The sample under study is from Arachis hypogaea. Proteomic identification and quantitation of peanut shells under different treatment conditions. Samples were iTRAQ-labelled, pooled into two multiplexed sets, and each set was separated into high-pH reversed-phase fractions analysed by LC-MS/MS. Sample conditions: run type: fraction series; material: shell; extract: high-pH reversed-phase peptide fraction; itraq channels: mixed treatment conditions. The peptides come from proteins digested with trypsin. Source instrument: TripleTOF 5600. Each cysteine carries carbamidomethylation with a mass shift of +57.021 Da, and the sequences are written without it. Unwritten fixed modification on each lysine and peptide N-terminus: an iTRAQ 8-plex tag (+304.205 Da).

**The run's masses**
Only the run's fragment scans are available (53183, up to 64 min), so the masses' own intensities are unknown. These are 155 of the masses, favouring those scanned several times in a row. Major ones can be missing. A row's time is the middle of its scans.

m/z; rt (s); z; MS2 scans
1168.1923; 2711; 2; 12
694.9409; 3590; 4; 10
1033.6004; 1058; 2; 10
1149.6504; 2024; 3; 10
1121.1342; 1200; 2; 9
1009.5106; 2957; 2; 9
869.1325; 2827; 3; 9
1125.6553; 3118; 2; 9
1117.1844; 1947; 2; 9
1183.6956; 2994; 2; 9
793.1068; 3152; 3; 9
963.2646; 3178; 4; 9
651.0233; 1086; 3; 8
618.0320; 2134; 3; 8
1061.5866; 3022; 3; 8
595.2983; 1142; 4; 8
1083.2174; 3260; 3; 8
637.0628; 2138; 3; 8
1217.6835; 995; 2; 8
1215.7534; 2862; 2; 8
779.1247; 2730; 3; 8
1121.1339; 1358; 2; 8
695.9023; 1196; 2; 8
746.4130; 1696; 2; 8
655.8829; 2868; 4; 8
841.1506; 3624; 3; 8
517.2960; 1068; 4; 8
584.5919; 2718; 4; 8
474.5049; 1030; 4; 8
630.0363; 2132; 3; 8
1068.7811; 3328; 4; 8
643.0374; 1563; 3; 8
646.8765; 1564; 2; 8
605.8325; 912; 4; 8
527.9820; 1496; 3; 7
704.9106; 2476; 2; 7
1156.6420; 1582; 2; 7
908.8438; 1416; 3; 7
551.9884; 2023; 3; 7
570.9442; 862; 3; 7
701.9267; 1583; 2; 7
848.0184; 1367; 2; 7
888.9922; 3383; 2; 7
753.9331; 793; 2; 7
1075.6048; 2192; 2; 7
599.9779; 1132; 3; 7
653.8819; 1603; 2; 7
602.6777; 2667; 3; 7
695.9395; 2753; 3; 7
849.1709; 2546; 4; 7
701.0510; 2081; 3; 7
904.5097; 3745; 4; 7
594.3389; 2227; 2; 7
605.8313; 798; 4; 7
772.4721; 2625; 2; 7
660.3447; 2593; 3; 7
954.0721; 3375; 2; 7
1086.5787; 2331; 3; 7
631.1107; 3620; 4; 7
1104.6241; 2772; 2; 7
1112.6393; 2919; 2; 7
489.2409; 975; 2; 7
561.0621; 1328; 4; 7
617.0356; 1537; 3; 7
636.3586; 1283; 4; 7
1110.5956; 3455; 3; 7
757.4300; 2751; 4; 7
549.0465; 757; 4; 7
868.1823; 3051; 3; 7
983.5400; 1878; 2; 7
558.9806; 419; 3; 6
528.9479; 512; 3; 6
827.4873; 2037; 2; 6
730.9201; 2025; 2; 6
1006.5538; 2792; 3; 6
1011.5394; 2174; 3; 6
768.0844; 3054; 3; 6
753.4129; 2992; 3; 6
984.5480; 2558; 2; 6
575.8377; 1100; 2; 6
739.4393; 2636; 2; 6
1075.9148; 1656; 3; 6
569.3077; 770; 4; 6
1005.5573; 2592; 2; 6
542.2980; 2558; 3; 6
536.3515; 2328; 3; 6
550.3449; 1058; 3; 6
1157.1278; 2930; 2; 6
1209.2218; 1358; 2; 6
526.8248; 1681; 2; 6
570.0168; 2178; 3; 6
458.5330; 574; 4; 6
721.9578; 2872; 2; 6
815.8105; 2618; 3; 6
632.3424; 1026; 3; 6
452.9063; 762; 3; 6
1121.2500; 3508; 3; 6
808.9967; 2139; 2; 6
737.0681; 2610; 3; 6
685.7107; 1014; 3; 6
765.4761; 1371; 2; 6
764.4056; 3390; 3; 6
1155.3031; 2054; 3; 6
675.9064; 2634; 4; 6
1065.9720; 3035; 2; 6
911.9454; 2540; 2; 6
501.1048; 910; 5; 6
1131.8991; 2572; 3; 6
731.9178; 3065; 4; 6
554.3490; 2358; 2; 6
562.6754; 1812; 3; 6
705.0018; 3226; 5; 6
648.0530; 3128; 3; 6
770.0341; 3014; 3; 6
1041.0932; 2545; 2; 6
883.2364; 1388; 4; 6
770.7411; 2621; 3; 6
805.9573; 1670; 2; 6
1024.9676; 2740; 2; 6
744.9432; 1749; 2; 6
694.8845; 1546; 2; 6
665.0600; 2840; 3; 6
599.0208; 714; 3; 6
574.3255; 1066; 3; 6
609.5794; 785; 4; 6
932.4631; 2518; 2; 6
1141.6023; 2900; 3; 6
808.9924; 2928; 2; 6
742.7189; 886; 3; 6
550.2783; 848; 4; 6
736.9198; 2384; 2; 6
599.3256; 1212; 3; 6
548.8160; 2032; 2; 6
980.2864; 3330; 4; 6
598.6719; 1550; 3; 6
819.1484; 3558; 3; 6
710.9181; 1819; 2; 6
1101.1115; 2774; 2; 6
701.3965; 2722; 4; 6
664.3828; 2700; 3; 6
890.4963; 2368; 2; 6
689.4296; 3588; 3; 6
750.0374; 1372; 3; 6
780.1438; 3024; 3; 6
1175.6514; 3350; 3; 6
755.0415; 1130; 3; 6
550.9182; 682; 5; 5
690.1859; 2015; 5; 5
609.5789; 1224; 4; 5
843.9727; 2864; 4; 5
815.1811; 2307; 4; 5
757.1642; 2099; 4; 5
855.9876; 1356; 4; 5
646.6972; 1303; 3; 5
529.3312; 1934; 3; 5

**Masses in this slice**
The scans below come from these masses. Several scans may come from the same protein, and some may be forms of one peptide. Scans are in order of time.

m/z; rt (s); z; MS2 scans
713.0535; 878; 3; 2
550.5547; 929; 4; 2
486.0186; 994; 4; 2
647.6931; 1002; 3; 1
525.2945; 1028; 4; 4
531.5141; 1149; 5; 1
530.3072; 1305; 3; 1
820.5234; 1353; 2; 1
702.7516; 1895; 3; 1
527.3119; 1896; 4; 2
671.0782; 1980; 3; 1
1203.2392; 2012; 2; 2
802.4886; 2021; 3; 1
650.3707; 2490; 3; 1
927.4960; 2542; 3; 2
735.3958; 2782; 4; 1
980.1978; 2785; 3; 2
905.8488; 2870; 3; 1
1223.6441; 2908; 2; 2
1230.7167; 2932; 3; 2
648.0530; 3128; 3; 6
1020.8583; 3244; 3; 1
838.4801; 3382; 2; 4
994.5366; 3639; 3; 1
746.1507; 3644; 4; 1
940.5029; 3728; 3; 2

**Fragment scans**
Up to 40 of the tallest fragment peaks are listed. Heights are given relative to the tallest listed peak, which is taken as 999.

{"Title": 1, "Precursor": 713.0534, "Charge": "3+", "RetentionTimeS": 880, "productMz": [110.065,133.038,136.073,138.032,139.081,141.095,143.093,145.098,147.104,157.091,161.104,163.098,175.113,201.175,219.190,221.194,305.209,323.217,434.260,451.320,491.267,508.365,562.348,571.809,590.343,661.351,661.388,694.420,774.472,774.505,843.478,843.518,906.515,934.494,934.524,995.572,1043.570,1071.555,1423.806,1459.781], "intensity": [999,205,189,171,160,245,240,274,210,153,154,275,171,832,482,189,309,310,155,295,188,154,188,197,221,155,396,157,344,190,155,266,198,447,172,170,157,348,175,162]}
Rank 1: EGVALCHAVSDADGK (very high, 99%)
From: Carbohydrate-binding-like fold protein (Ahy_A06g027131, A0A445CMQ2)
Ions assigned:
  934.494 b(6)
  661.388 b(4)
  1071.555 b(7)
  774.472 b(5)
  451.320 y(1)
  590.343 b(3)
  571.809 b(8)(2+)
  562.348 a(3)
  491.267 b(2)
  1043.570 a(7)
  434.260 b(1)

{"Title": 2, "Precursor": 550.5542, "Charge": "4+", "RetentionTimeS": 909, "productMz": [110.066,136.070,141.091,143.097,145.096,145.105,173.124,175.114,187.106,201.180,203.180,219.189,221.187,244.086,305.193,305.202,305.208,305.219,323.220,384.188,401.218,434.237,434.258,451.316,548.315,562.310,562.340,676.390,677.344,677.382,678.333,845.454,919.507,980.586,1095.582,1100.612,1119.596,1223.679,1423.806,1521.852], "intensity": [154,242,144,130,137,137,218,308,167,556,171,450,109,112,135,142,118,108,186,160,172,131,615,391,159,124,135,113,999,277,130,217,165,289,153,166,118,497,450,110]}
Rank 1: EQDVSLGAN[Deamidated]KFPER (very high, 98%)
From: Aquaporin (Ahy_B07g087877, A0A444YD85)
Ions assigned:
  677.344 b(3)
  434.258 b(1)
  1223.679 y(8)
  1423.806 y(10)
  980.586 y(5)
  845.454 b(5)-H2O
  401.218 y(3)
  384.188 y(3)-NH3
  548.315 y(6)(2+)
  562.310 b(2)

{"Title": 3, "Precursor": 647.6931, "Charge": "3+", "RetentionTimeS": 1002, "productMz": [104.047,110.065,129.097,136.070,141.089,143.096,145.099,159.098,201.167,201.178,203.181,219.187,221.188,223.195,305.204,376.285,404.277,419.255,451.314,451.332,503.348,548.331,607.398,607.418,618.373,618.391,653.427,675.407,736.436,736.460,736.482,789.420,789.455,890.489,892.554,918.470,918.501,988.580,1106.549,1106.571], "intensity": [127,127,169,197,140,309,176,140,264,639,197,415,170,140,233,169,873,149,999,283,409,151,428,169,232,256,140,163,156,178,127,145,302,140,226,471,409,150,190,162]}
Rank 1: VVDGNEMGVEGVK (very high, 99%)
From: Carbohydrate-binding-like fold protein (Ahy_A06g027131, A0A445CMQ2)
Ions assigned:
  451.314 y(1)
  404.277 b(1)
  918.470 b(6)
  607.398 y(3)
  503.348 b(2)
  789.455 b(5)
  618.373 b(3)
  892.554 y(6)
  1106.549 b(8)
  736.460 y(4)
  376.285 a(1)
  675.407 b(4)
  890.489 a(6)

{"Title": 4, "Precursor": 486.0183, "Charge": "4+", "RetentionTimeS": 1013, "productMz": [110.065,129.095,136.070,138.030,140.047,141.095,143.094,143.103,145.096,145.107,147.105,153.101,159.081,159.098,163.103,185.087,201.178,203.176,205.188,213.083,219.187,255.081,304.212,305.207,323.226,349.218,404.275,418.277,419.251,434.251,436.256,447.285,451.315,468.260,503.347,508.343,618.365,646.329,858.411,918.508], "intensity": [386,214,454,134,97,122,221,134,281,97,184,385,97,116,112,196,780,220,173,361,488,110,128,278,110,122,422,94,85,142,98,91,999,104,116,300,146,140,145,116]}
The same neutral mass as scan 3, in a different charge state and at about the same time. Shared peaks include that scan's b(1), b(2), b(3) and y(1).
Rank 1: VVDGNEMGVEGVK (high, 90%)
From: Carbohydrate-binding-like fold protein (Ahy_A06g027131, A0A445CMQ2)
Ions assigned:
  451.315 y(1)
  404.275 b(1)
  618.365 b(3)
  304.212 y(3)(2+)
  503.347 b(2)

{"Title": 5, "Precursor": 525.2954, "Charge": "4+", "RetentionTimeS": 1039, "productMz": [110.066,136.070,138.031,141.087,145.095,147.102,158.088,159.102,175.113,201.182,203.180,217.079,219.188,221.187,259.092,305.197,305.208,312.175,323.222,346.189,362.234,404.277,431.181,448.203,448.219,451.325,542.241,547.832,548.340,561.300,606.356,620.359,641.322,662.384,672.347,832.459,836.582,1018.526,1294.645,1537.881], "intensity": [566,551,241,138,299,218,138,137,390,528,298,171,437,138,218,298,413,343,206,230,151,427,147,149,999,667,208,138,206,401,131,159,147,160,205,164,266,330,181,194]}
Rank 1: VKEELDSQIGSER (high, 90%)
From: Cytochrome P450 (Ahy_B05g076021, A0A444Z2F0)
Ions assigned:
  448.219 y(4)
  404.277 b(1)
  561.300 y(5)
  836.582 b(2)
  1537.881 b(8)
  431.181 y(4)-NH3
  547.832 b(4)(2+)

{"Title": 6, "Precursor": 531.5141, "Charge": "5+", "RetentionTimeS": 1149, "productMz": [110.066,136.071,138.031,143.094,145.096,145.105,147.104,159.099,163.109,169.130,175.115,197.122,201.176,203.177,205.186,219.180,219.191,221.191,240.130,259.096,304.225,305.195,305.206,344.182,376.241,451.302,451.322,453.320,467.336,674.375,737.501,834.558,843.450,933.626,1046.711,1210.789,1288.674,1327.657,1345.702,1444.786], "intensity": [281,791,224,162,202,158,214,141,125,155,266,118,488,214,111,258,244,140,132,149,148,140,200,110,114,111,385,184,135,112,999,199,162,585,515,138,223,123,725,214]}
Rank 1: KPVLYVGGGSLNASEELRR (high, 90%)
From: Acetolactate synthase (Ahy_A10g051061, A0A445BBD5)
Ions assigned:
  737.501 b(1)
  1345.702 y(13)
  933.626 b(3)
  1046.711 b(4)
  175.115 y(1)
  1288.674 y(12)
  834.558 b(2)
  1327.657 y(13)-H2O

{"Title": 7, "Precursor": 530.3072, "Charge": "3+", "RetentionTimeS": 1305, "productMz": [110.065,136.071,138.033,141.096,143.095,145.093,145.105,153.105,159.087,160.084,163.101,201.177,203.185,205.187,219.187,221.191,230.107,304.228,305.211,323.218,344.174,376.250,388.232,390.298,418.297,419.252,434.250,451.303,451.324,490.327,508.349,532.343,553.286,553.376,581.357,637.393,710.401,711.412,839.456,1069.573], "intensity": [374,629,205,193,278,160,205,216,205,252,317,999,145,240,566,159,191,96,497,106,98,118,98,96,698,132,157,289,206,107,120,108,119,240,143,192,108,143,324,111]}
Rank 1: LYEELGEK (very high, 98%)
From: Large ribosomal subunit protein bL28m (Ahy_B02g061167, A0A445AK80)
Ions assigned:
  418.297 b(1)
  839.456 b(4)
  553.376 a(2)
  451.324 y(1)
  637.393 y(3)
  581.357 b(2)
  710.401 b(3)
  390.298 a(1)

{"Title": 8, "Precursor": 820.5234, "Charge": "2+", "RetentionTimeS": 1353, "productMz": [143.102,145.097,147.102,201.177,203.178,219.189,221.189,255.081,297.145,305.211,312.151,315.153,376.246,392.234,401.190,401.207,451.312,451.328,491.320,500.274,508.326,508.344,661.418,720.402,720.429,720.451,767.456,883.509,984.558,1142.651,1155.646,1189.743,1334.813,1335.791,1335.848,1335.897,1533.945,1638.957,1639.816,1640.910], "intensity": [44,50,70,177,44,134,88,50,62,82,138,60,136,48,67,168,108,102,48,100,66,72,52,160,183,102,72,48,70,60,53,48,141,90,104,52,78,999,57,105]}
Rank 1: SVGLSLSLQK (high, 90%)
From: Homoserine kinase (Ahy_A02g007762, A0A445EDN7)
Ions assigned:
  451.312 y(1)
  305.211 intact tag
  661.418 b(4)
  491.320 b(2)

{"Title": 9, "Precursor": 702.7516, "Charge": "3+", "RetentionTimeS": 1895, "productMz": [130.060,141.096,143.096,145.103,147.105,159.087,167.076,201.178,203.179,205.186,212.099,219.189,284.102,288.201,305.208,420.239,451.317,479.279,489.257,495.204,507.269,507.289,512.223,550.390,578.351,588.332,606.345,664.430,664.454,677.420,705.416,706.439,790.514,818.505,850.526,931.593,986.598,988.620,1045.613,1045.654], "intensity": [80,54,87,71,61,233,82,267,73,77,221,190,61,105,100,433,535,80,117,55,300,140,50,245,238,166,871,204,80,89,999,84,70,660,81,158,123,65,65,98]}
Rank 1: DSVVLLGGPNWNVK (very high, 99%)
From: Peroxidase (Ahy_B07g087267, A0A444YBL7)
Ions assigned:
  705.416 b(4)
  606.345 b(3)
  818.505 b(5)
  451.317 y(1)
  420.239 b(1)
  507.269 b(2)
  550.390 y(2)
  578.351 a(3)
  664.430 y(3)
  588.332 y(8)(2+)
  931.593 b(6)
  489.257 b(2)-H2O
  677.420 a(4)
  850.526 y(4)
  479.279 a(2)
  1045.613 b(8)
  988.620 b(7)

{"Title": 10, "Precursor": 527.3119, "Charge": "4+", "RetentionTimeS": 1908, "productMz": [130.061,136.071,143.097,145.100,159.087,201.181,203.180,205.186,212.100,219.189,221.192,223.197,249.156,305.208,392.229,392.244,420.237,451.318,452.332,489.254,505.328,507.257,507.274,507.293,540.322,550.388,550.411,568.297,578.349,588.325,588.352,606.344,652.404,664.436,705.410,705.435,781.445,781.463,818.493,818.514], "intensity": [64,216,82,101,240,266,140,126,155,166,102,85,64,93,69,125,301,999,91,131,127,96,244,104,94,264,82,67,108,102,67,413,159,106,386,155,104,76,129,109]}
The same neutral mass as scan 9, at another charge and at about the same time. Shared peaks include that scan's b(2), b(3), b(4), b(5), y(1), y(2), y(3) and y(8)(2+).
Rank 1: DSVVLLGGPNWNVK (very high, 99%)
From: Peroxidase (Ahy_B07g087267, A0A444YBL7)
Ions assigned:
  451.318 y(1)
  606.344 b(3)
  705.410 b(4)
  420.237 b(1)
  550.388 y(2)
  507.274 b(2)
  489.254 b(2)-H2O
  818.493 b(5)
  392.244 a(1)
  578.349 a(3)
  664.436 y(3)
  588.325 y(8)(2+)

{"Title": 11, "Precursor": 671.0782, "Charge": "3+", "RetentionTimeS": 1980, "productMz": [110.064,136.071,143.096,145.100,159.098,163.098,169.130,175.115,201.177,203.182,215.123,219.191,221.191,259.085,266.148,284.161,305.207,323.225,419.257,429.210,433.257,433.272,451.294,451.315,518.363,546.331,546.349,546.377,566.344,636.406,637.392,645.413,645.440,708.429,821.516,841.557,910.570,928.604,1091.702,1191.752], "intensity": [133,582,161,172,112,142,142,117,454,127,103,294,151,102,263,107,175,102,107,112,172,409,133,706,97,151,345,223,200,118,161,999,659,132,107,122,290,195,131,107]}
Rank 1: QLVPVSYVLAADK (very high, 99%)
From: Large ribosomal subunit protein bL28m (Ahy_B02g061167, A0A445AK80)
Ions assigned:
  645.413 b(3)
  451.315 y(1)
  433.272 b(1)
  546.349 b(2)
  910.570 b(6)-H2O
  266.148 int PVS-H2O
  566.344 y(2)
  637.392 y(3)
  708.429 y(4)
  841.557 b(5)
  284.161 int PVS
  821.516 y(5)
  518.363 a(2)

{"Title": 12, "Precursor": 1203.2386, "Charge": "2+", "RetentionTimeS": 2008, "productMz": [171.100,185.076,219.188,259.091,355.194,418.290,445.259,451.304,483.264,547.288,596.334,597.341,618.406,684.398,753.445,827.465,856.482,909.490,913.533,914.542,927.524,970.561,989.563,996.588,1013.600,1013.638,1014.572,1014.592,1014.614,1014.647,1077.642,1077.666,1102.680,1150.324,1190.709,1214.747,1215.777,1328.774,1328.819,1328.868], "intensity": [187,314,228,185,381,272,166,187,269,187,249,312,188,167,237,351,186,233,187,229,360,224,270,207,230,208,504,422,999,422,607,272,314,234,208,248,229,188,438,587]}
Rank 1: LTVEQNIIIPNIQSSK (high, 90%)
From: Ferredoxin--nitrite reductase, chloroplastic (Ahy_B10g103087, A0A444X377)
Ions assigned:
  1328.819 b(9)
  989.563 b(6)
  753.445 y(4)
  1190.709 y(8)

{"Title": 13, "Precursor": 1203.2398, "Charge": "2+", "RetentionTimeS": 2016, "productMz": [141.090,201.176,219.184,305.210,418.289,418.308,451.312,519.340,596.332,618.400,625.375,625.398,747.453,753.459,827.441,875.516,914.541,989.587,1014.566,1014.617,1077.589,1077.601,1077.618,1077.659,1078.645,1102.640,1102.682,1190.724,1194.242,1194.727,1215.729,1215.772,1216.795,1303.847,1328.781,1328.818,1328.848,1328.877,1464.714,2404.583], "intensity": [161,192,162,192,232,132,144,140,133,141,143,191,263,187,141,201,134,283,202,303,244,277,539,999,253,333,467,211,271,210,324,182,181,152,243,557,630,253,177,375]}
Rank 1: LTVEQNIIIPNIQSSK (very high, 99%)
From: Ferredoxin--nitrite reductase, chloroplastic (Ahy_B10g103087, A0A444X377)
Ions assigned:
  1328.818 b(9)
  1077.618 y(7)
  1102.640 b(7)
  1215.729 b(8)
  747.453 b(4)
  418.289 b(1)
  1190.724 y(8)
  875.516 b(5)
  305.210 intact tag
  451.312 y(1)
  625.375 y(3)
  519.340 b(2)

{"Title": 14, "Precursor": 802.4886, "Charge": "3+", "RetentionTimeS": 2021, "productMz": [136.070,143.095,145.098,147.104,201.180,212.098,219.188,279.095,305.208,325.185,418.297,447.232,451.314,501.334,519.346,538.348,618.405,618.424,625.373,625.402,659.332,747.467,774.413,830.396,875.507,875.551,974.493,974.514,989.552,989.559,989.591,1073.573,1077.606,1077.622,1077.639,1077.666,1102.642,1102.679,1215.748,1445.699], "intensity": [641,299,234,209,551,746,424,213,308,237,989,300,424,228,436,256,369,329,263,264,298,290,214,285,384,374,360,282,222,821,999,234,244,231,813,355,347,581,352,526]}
Same neutral mass as scan 13, at another charge and at about the same time. Shared peaks include that scan's b(2), b(4), b(5), b(7), b(8), y(1), y(3) and y(7).
Rank 1: LTVEQNIIIPNIQSSK (very high, 99%)
From: Ferredoxin--nitrite reductase, chloroplastic (Ahy_B10g103087, A0A444X377)
Ions assigned:
  418.297 b(1)
  989.559 b(6)
  519.346 b(2)
  451.314 y(1)
  875.507 b(5)
  618.405 b(3)
  1215.748 b(8)
  1102.642 b(7)
  747.467 b(4)
  625.373 y(3)
  538.348 y(2)
  325.185 int IPN
  1077.622 y(7)
  501.334 b(2)-H2O

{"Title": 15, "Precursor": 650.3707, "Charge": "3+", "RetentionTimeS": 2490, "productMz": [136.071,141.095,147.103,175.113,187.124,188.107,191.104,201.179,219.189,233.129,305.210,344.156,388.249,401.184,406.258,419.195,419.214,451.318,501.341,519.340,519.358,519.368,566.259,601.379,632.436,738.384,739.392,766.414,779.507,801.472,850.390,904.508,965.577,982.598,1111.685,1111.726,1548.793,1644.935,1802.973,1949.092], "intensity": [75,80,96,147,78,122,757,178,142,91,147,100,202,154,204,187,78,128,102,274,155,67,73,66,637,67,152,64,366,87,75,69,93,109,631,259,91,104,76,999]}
Rank 1: IDREMQASLEAIIR (high, 90%)
From: 11-oxo-beta-amyrin 30-oxidase (Ahy_A03g017009, A0A445E4Y7)
Ions assigned:
  739.392 b(10)(2+)
  305.210 intact tag
  1548.793 b(11)
  801.472 y(7)
  766.414 y(13)(2+)

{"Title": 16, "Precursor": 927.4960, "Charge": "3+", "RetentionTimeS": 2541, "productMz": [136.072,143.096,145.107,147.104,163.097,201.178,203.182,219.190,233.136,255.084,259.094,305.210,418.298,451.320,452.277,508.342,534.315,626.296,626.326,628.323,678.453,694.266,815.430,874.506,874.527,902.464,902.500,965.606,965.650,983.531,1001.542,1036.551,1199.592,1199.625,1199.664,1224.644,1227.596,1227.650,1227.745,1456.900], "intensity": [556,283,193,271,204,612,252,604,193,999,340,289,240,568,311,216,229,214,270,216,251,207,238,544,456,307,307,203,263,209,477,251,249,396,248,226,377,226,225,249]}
Rank 1: FTFN[Deamidated]SVPCGSYELVPYYK (high, 85%)
From: Carbohydrate-binding-like fold protein (Ahy_A06g027131, A0A445CMQ2)
Ions assigned:
  451.320 y(1)
  874.506 y(4)
  1001.542 b(6)
  902.464 b(5)
  815.430 b(4)
  983.531 b(6)-H2O

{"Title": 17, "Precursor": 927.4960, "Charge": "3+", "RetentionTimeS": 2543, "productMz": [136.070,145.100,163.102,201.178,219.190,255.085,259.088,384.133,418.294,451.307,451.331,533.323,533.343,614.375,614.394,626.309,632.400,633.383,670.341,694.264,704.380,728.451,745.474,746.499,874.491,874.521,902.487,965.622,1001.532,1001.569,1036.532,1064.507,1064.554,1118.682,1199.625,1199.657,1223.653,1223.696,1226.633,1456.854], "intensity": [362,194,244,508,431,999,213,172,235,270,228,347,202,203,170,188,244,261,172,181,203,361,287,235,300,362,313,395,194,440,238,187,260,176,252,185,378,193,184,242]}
Rank 1: FTFN[Deamidated]SVPCGSYELVPYYK (low, 45%); or FTFNSVPCGSYELVPYYK at M+1 (very low, 5%)
From: Carbohydrate-binding-like fold protein (Ahy_A06g027131, A0A445CMQ2), if the peptide is right
Ions assigned (best match):
  874.491 y(4)
  614.375 y(2)
  1001.532 b(6)

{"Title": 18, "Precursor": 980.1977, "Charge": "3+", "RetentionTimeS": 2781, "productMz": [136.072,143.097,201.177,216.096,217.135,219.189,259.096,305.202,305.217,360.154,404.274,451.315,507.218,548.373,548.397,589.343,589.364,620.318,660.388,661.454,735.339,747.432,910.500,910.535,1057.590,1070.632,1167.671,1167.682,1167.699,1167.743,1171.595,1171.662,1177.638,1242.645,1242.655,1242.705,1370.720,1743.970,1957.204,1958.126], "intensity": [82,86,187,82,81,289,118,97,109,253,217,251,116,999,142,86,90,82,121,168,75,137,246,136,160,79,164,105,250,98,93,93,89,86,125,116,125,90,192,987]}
Rank 1: VANASYFNAQSQADPFDFLPK (very high, 99%)
From: Glycosyltransferase (Ahy_A02g009745, A0A445EHW0)
Ions assigned:
  548.373 y(2)
  360.154 int DPF
  451.315 y(1)
  910.500 b(6)
  404.274 b(1)
  661.454 y(3)
  1167.671 y(7)
  747.432 b(5)
  1370.720 b(10)
  660.388 b(4)
  1171.595 b(8)
  589.364 b(3)
  1242.645 b(9)
  1070.632 y(6)

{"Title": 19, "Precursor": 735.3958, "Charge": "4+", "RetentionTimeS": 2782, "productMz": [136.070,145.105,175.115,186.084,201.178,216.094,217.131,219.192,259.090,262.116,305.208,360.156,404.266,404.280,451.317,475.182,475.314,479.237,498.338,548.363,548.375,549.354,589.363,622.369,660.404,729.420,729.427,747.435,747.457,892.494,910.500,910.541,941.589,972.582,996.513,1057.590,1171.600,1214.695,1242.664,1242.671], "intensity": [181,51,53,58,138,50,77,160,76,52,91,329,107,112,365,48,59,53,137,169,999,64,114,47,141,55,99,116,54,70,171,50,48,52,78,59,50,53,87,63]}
The same neutral mass as scan 18, in a different charge state and at about the same time. Shared peaks include scan 18's b(1), b(3), b(5), b(6), b(8), b(9), y(1) and y(2).
Rank 1: VANASYFNAQSQADPFDFLPK (very high, 99%)
From: Glycosyltransferase (Ahy_A02g009745, A0A445EHW0)
Ions assigned:
  548.375 y(2)
  451.317 y(1)
  360.156 int DPF
  910.500 b(6)
  660.404 b(4)
  747.435 b(5)
  589.363 b(3)
  404.280 b(1)
  1242.664 b(9)
  892.494 b(6)-H2O
  475.314 b(2)
  729.420 b(5)-H2O
  1171.600 b(8)
  475.182 int DPFD

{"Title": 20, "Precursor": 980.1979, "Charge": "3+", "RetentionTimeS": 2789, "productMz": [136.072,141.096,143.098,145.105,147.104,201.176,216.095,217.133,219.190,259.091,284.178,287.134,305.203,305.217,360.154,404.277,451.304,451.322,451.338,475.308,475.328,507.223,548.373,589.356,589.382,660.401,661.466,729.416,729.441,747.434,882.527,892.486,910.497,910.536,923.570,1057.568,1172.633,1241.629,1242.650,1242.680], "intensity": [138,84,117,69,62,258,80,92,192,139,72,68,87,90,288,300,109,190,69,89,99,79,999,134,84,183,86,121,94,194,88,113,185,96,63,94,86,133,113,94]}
Same precursor as scan 18 and at about the same time. Recurring here: scan 18's b(4), b(5), b(6), b(9), y(1) and y(2).
Rank 1: VANASYFNAQSQADPFDFLPK (very high, 99%)
From: Glycosyltransferase (Ahy_A02g009745, A0A445EHW0)
Ions assigned:
  548.373 y(2)
  360.154 int DPF
  747.434 b(5)
  451.322 y(1)
  910.497 b(6)
  660.401 b(4)
  729.416 b(5)-H2O
  1242.650 b(9)
  892.486 b(6)-H2O
  1057.568 b(7)
  507.223 int PFDF
  287.134 int AQS

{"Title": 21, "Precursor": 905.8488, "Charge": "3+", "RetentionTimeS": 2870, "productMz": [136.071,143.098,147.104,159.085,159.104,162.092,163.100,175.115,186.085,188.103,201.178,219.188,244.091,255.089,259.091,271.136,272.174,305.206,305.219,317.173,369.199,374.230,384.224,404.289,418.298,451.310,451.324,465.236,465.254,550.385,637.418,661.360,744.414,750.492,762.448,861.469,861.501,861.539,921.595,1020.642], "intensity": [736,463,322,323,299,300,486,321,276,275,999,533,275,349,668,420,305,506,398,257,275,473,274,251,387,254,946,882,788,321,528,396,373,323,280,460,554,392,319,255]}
Rank 1: CPVTVLQDYSEVVNGISVK (high, 90%)
From: Uncharacterized protein (Ahy_B05g074262, A0A444YYD4)
Ions assigned:
  451.324 y(1)
  465.236 b(1)
  637.418 y(3)
  861.469 b(5)
  271.136 int VNG
  661.360 b(3)
  744.414 b(4)-H2O
  750.492 y(4)
  550.385 y(2)
  384.224 int VNGI
  1020.642 y(7)

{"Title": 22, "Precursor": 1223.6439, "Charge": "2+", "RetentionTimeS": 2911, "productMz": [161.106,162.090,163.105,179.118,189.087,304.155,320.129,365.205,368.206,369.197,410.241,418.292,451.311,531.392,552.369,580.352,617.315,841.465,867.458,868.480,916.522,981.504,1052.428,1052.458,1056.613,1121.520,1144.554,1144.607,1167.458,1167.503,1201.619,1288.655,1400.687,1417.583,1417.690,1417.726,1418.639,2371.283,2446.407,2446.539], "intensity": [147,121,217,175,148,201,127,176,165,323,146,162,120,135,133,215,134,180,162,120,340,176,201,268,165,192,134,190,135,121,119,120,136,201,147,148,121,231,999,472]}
Rank 1: STCTINYGSELPLAQGINFG (low, 60%)
From: Aldehyde dehydrogenase family 7 member A1 (Ahy_B03g065343, A0A445A1D6), if the peptide is right
Ions assigned:
  981.504 b(6)
  867.458 b(5)
  1144.554 b(7)
  320.129 y(3)-NH3

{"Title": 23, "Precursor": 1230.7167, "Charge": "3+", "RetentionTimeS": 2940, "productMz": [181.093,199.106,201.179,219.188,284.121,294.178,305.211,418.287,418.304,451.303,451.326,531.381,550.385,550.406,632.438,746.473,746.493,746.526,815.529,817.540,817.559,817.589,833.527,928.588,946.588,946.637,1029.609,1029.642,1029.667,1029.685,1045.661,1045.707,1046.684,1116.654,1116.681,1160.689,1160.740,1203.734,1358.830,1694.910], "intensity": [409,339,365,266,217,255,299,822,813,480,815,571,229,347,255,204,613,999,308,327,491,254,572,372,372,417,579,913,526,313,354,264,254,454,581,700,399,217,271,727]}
Rank 1: ILTGGSIVDSEGNFVQPTIVEISPDAPVVK (high, 90%)
From: Aldehyde dehydrogenase family 7 member A1 (Ahy_B03g065343, A0A445A1D6)
Ions assigned:
  451.326 y(1)
  418.304 b(1)
  1694.910 b(14)
  1160.689 b(9)
  1029.609 y(7)
  531.381 b(2)
  1116.654 y(8)
  946.588 b(7)
  928.588 b(7)-H2O
  1045.661 b(8)
  817.540 y(5)
  305.211 intact tag
  632.438 b(3)
  550.385 y(2)
  746.473 b(5)

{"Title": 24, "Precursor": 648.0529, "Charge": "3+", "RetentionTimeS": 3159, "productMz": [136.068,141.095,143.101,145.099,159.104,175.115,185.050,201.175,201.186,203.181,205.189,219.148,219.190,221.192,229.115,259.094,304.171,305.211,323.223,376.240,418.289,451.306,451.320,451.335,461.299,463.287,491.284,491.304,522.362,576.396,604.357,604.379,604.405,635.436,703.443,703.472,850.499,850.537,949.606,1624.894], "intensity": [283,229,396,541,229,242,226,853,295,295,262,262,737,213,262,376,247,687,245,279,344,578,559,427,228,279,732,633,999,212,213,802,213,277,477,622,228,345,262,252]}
Rank 1: WIVFVDNEIAK (very high, 99%)
From: Uncharacterized protein (Ahy_B05g074262, A0A444YYD4)
Ions assigned:
  522.362 y(2)
  604.379 b(2)
  491.284 b(1)
  305.211 intact tag
  451.320 y(1)
  703.443 b(3)
  635.436 y(3)
  850.499 b(4)

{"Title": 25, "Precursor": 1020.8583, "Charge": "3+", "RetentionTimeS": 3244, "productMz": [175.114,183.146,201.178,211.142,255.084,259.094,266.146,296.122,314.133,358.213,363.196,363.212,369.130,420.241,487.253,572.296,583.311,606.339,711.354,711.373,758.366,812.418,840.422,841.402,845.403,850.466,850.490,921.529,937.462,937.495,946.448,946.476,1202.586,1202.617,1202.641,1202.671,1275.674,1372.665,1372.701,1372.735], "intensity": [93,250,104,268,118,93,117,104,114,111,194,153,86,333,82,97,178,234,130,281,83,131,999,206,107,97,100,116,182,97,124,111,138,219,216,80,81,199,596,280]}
Rank 1: DYQEPPPAPLFEPSELTSWSFYR (high, 90%)
From: Aquaporin (Ahy_B07g087877, A0A444YD85)
Ions assigned:
  840.422 b(4)
  420.241 b(1)
  1372.665 y(11)
  937.462 b(5)
  583.311 b(2)
  1202.586 b(8)
  812.418 a(4)
  711.354 b(3)
  946.448 y(7)
  358.213 int PLF
  845.403 y(6)
  572.296 y(4)
  758.366 y(5)

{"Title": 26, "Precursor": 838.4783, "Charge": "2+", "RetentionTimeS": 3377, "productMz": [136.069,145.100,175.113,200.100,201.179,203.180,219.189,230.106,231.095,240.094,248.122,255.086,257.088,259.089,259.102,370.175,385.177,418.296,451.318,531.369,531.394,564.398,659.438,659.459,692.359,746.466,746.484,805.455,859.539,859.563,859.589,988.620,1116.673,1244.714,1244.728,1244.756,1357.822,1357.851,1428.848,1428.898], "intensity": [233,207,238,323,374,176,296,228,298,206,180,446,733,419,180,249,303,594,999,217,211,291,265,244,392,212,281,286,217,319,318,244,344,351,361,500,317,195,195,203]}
Rank 1: LLQSIEQQIAQT (very high, 99%)
From: Phagocyte signaling-impaired protein (Ahy_B07g087114, A0A444YB92)
Ions assigned:
  418.296 b(1)
  1244.714 b(8)
  1116.673 b(7)
  859.563 b(5)
  1357.822 b(9)
  231.095 y(2)-NH3
  659.438 b(3)
  746.466 b(4)
  1428.848 b(10)
  248.122 y(2)

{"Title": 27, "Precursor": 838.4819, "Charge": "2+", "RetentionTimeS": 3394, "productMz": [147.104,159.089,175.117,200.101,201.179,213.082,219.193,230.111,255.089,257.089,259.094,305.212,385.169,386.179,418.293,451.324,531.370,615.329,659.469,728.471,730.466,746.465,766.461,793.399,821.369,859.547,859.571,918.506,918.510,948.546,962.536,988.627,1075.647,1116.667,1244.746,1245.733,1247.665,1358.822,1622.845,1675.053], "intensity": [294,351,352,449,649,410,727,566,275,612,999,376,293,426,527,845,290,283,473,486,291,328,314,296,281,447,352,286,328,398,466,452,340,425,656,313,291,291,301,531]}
The same precursor as scan 26 and at about the same time. Shared peaks include that scan's b(1), b(4) and b(5).
Rank 1: LLQSIEQQIAQT (high, 90%)
From: Phagocyte signaling-impaired protein (Ahy_B07g087114, A0A444YB92)
Ions assigned:
  230.111 y(2)-H2O
  418.293 b(1)
  859.547 b(5)
  305.212 intact tag
  746.465 b(4)
  531.370 b(2)

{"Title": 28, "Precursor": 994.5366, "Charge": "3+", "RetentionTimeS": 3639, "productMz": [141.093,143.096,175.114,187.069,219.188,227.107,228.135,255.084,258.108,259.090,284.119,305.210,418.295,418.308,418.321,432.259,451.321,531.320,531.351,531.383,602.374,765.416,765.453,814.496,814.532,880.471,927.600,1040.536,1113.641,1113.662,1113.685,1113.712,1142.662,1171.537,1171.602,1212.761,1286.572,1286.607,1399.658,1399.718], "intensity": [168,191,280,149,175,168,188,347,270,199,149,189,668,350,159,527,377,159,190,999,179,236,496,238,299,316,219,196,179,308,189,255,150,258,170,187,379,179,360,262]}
Rank 1: ILPEGIGEVQEIIDMCDYAVGLSR (very high, 99%)
From: Aldehyde dehydrogenase family 7 member A1 (Ahy_B03g065343, A0A445A1D6)
Ions assigned:
  531.383 b(2)
  418.295 b(1)
  432.259 y(4)
  1286.572 y(11)
  1399.658 y(12)
  880.471 y(8)
  258.108 int QE
  1171.537 y(10)
  814.496 b(5)
  765.416 y(7)
  927.600 b(6)
  228.135 int VQ
  1113.641 b(8)
  602.374 y(6)
  531.320 y(5)

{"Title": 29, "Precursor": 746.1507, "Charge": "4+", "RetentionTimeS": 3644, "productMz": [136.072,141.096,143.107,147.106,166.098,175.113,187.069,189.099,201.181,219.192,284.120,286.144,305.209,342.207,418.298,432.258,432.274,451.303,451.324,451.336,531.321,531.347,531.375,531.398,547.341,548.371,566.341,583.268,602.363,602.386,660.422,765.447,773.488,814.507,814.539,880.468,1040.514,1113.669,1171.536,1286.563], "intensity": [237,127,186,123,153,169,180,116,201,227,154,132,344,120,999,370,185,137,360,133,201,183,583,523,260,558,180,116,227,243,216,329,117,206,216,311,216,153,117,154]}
The same neutral mass as scan 28, in a different charge state and at about the same time. The peaks in common include that scan's b(2), b(5), y(4), y(5), y(6), y(8), y(10) and y(11).
Rank 1: ILPEGIGEVQEIIDMCDYAVGLSR (high, 90%)
From: Aldehyde dehydrogenase family 7 member A1 (Ahy_B03g065343, A0A445A1D6)
Ions assigned:
  418.298 b(1)
  531.375 b(2)
  432.258 y(4)
  880.468 y(8)
  602.363 y(6)
  814.507 b(5)
  531.321 y(5)
  1286.563 y(11)
  286.144 int GEV
  1171.536 y(10)

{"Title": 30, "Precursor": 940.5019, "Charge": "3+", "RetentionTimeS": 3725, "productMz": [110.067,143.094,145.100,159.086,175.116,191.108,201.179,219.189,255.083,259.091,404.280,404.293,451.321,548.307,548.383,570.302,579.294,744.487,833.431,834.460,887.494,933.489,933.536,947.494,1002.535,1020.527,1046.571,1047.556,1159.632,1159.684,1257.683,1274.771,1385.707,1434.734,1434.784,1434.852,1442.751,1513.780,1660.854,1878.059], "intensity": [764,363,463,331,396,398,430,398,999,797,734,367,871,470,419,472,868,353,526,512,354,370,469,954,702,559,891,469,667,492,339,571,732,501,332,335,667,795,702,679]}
Rank 1: VWEDVSHVEGAFIVNIGDLMER (high, 90%)
From: Fe2OG dioxygenase domain-containing protein (Ahy_A01g002921, A0A445ERT9)
Ions assigned:
  579.294 b(7)(2+)
  1513.780 b(11)
  404.280 b(1)
  1385.707 b(9)
  1660.854 b(12)
  1002.535 b(6)-H2O
  1159.632 y(10)
  1020.527 b(6)
  833.431 y(7)
  1434.734 y(13)
  570.302 b(7)-H2O(2+)
  175.116 y(1)
  933.489 b(5)

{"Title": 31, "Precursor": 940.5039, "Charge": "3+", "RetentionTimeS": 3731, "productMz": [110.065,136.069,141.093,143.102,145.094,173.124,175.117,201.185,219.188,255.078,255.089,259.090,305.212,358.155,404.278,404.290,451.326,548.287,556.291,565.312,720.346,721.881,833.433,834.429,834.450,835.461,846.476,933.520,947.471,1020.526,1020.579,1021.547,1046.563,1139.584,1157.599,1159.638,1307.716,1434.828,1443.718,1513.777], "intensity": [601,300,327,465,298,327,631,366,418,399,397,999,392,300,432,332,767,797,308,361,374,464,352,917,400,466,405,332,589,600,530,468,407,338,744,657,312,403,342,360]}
The same precursor as scan 30 and at about the same time. Shared peaks include that scan's b(1), b(6), b(11), y(1), y(7) and y(10).
Rank 1: VWEDVSHVEGAFIVNIGDLMER (high, 90%)
From: Fe2OG dioxygenase domain-containing protein (Ahy_A01g002921, A0A445ERT9)
Ions assigned:
  834.429 b(4)
  548.287 y(4)
  1157.599 b(7)
  1159.638 y(10)
  175.117 y(1)
  1020.526 b(6)
  947.471 y(8)
  721.881 b(10)(2+)
  404.278 b(1)
  305.212 intact tag
  720.346 y(6)
  1513.777 b(11)
  833.433 y(7)
  1139.584 b(7)-H2O
  933.520 b(5)

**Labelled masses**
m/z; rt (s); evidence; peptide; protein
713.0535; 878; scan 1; EGVALCHAVSDADGK; Carbohydrate-binding-like fold protein (A0A445CMQ2)
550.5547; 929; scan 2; EQDVSLGAN[Deamidated]KFPER; Aquaporin (A0A444YD85)
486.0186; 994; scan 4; VVDGNEMGVEGVK; Carbohydrate-binding-like fold protein (A0A445CMQ2)
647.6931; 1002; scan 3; VVDGNEMGVEGVK; Carbohydrate-binding-like fold protein (A0A445CMQ2)
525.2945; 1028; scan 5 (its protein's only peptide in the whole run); VKEELDSQIGSER; Cytochrome P450 (A0A444Z2F0) (rests on one peptide)
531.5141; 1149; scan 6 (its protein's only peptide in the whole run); KPVLYVGGGSLNASEELRR; Acetolactate synthase (A0A445BBD5) (rests on one peptide)
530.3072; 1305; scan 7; LYEELGEK; Large ribosomal subunit protein bL28m (A0A445AK80)
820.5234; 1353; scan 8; SVGLSLSLQK; Homoserine kinase (A0A445EDN7)
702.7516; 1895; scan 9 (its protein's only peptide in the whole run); DSVVLLGGPNWNVK; Peroxidase (A0A444YBL7) (rests on one peptide)
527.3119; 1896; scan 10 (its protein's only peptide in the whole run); DSVVLLGGPNWNVK; Peroxidase (A0A444YBL7) (rests on one peptide)
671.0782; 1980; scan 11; QLVPVSYVLAADK; Large ribosomal subunit protein bL28m (A0A445AK80)
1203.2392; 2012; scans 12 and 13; LTVEQNIIIPNIQSSK; Ferredoxin--nitrite reductase, chloroplastic (A0A444X377)
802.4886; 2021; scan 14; LTVEQNIIIPNIQSSK; Ferredoxin--nitrite reductase, chloroplastic (A0A444X377)
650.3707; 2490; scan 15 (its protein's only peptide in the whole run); IDREMQASLEAIIR; 11-oxo-beta-amyrin 30-oxidase (A0A445E4Y7) (rests on one peptide)
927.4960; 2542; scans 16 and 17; FTFN[Deamidated]SVPCGSYELVPYYK; Carbohydrate-binding-like fold protein (A0A445CMQ2)
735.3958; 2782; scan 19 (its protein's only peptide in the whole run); VANASYFNAQSQADPFDFLPK; Glycosyltransferase (A0A445EHW0) (rests on one peptide)
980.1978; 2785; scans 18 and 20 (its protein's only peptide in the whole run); VANASYFNAQSQADPFDFLPK; Glycosyltransferase (A0A445EHW0) (rests on one peptide)
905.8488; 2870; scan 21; CPVTVLQDYSEVVNGISVK; Uncharacterized protein (A0A444YYD4)
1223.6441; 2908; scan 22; STCTINYGSELPLAQGINFG (uncertain); Aldehyde dehydrogenase family 7 member A1 (A0A445A1D6), if the peptide is right
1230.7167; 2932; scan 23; ILTGGSIVDSEGNFVQPTIVEISPDAPVVK; Aldehyde dehydrogenase family 7 member A1 (A0A445A1D6)
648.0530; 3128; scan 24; WIVFVDNEIAK; Uncharacterized protein (A0A444YYD4)
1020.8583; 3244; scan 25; DYQEPPPAPLFEPSELTSWSFYR; Aquaporin (A0A444YD85)
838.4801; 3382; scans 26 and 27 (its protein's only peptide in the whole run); LLQSIEQQIAQT; Phagocyte signaling-impaired protein (A0A444YB92) (rests on one peptide)
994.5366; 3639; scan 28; ILPEGIGEVQEIIDMCDYAVGLSR; Aldehyde dehydrogenase family 7 member A1 (A0A445A1D6)
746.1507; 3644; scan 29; ILPEGIGEVQEIIDMCDYAVGLSR; Aldehyde dehydrogenase family 7 member A1 (A0A445A1D6)
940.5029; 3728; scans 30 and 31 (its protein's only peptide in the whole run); VWEDVSHVEGAFIVNIGDLMER; Fe2OG dioxygenase domain-containing protein (A0A445ERT9) (rests on one peptide)

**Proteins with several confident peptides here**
- Scans 1, 3, 4 and 16: 3 peptides of Carbohydrate-binding-like fold protein (Ahy_A06g027131, A0A445CMQ2). These scans cover residues 262-294 and 333-345 of its 1262 residues. Scan 17 may belong here too.
- Scans 2 and 25: 2 peptides of Aquaporin (Ahy_B07g087877, A0A444YD85). These scans cover residues 5-18 and 33-55 of its 289 residues.
- Scans 7 and 11: 2 peptides of Large ribosomal subunit protein bL28m (Ahy_B02g061167, A0A445AK80). These scans cover residues 134-141 and 209-221 of its 384 residues.
- Scans 21 and 24: 2 peptides of Uncharacterized protein (Ahy_B05g074262, A0A444YYD4). These scans cover residues 60-78 and 111-121 of its 359 residues.
- Scans 23, 28 and 29: 2 peptides of Aldehyde dehydrogenase family 7 member A1 (Ahy_B03g065343, A0A445A1D6). These scans cover residues 109-132 and 373-402 of its 516 residues. Scan 22 may belong here too.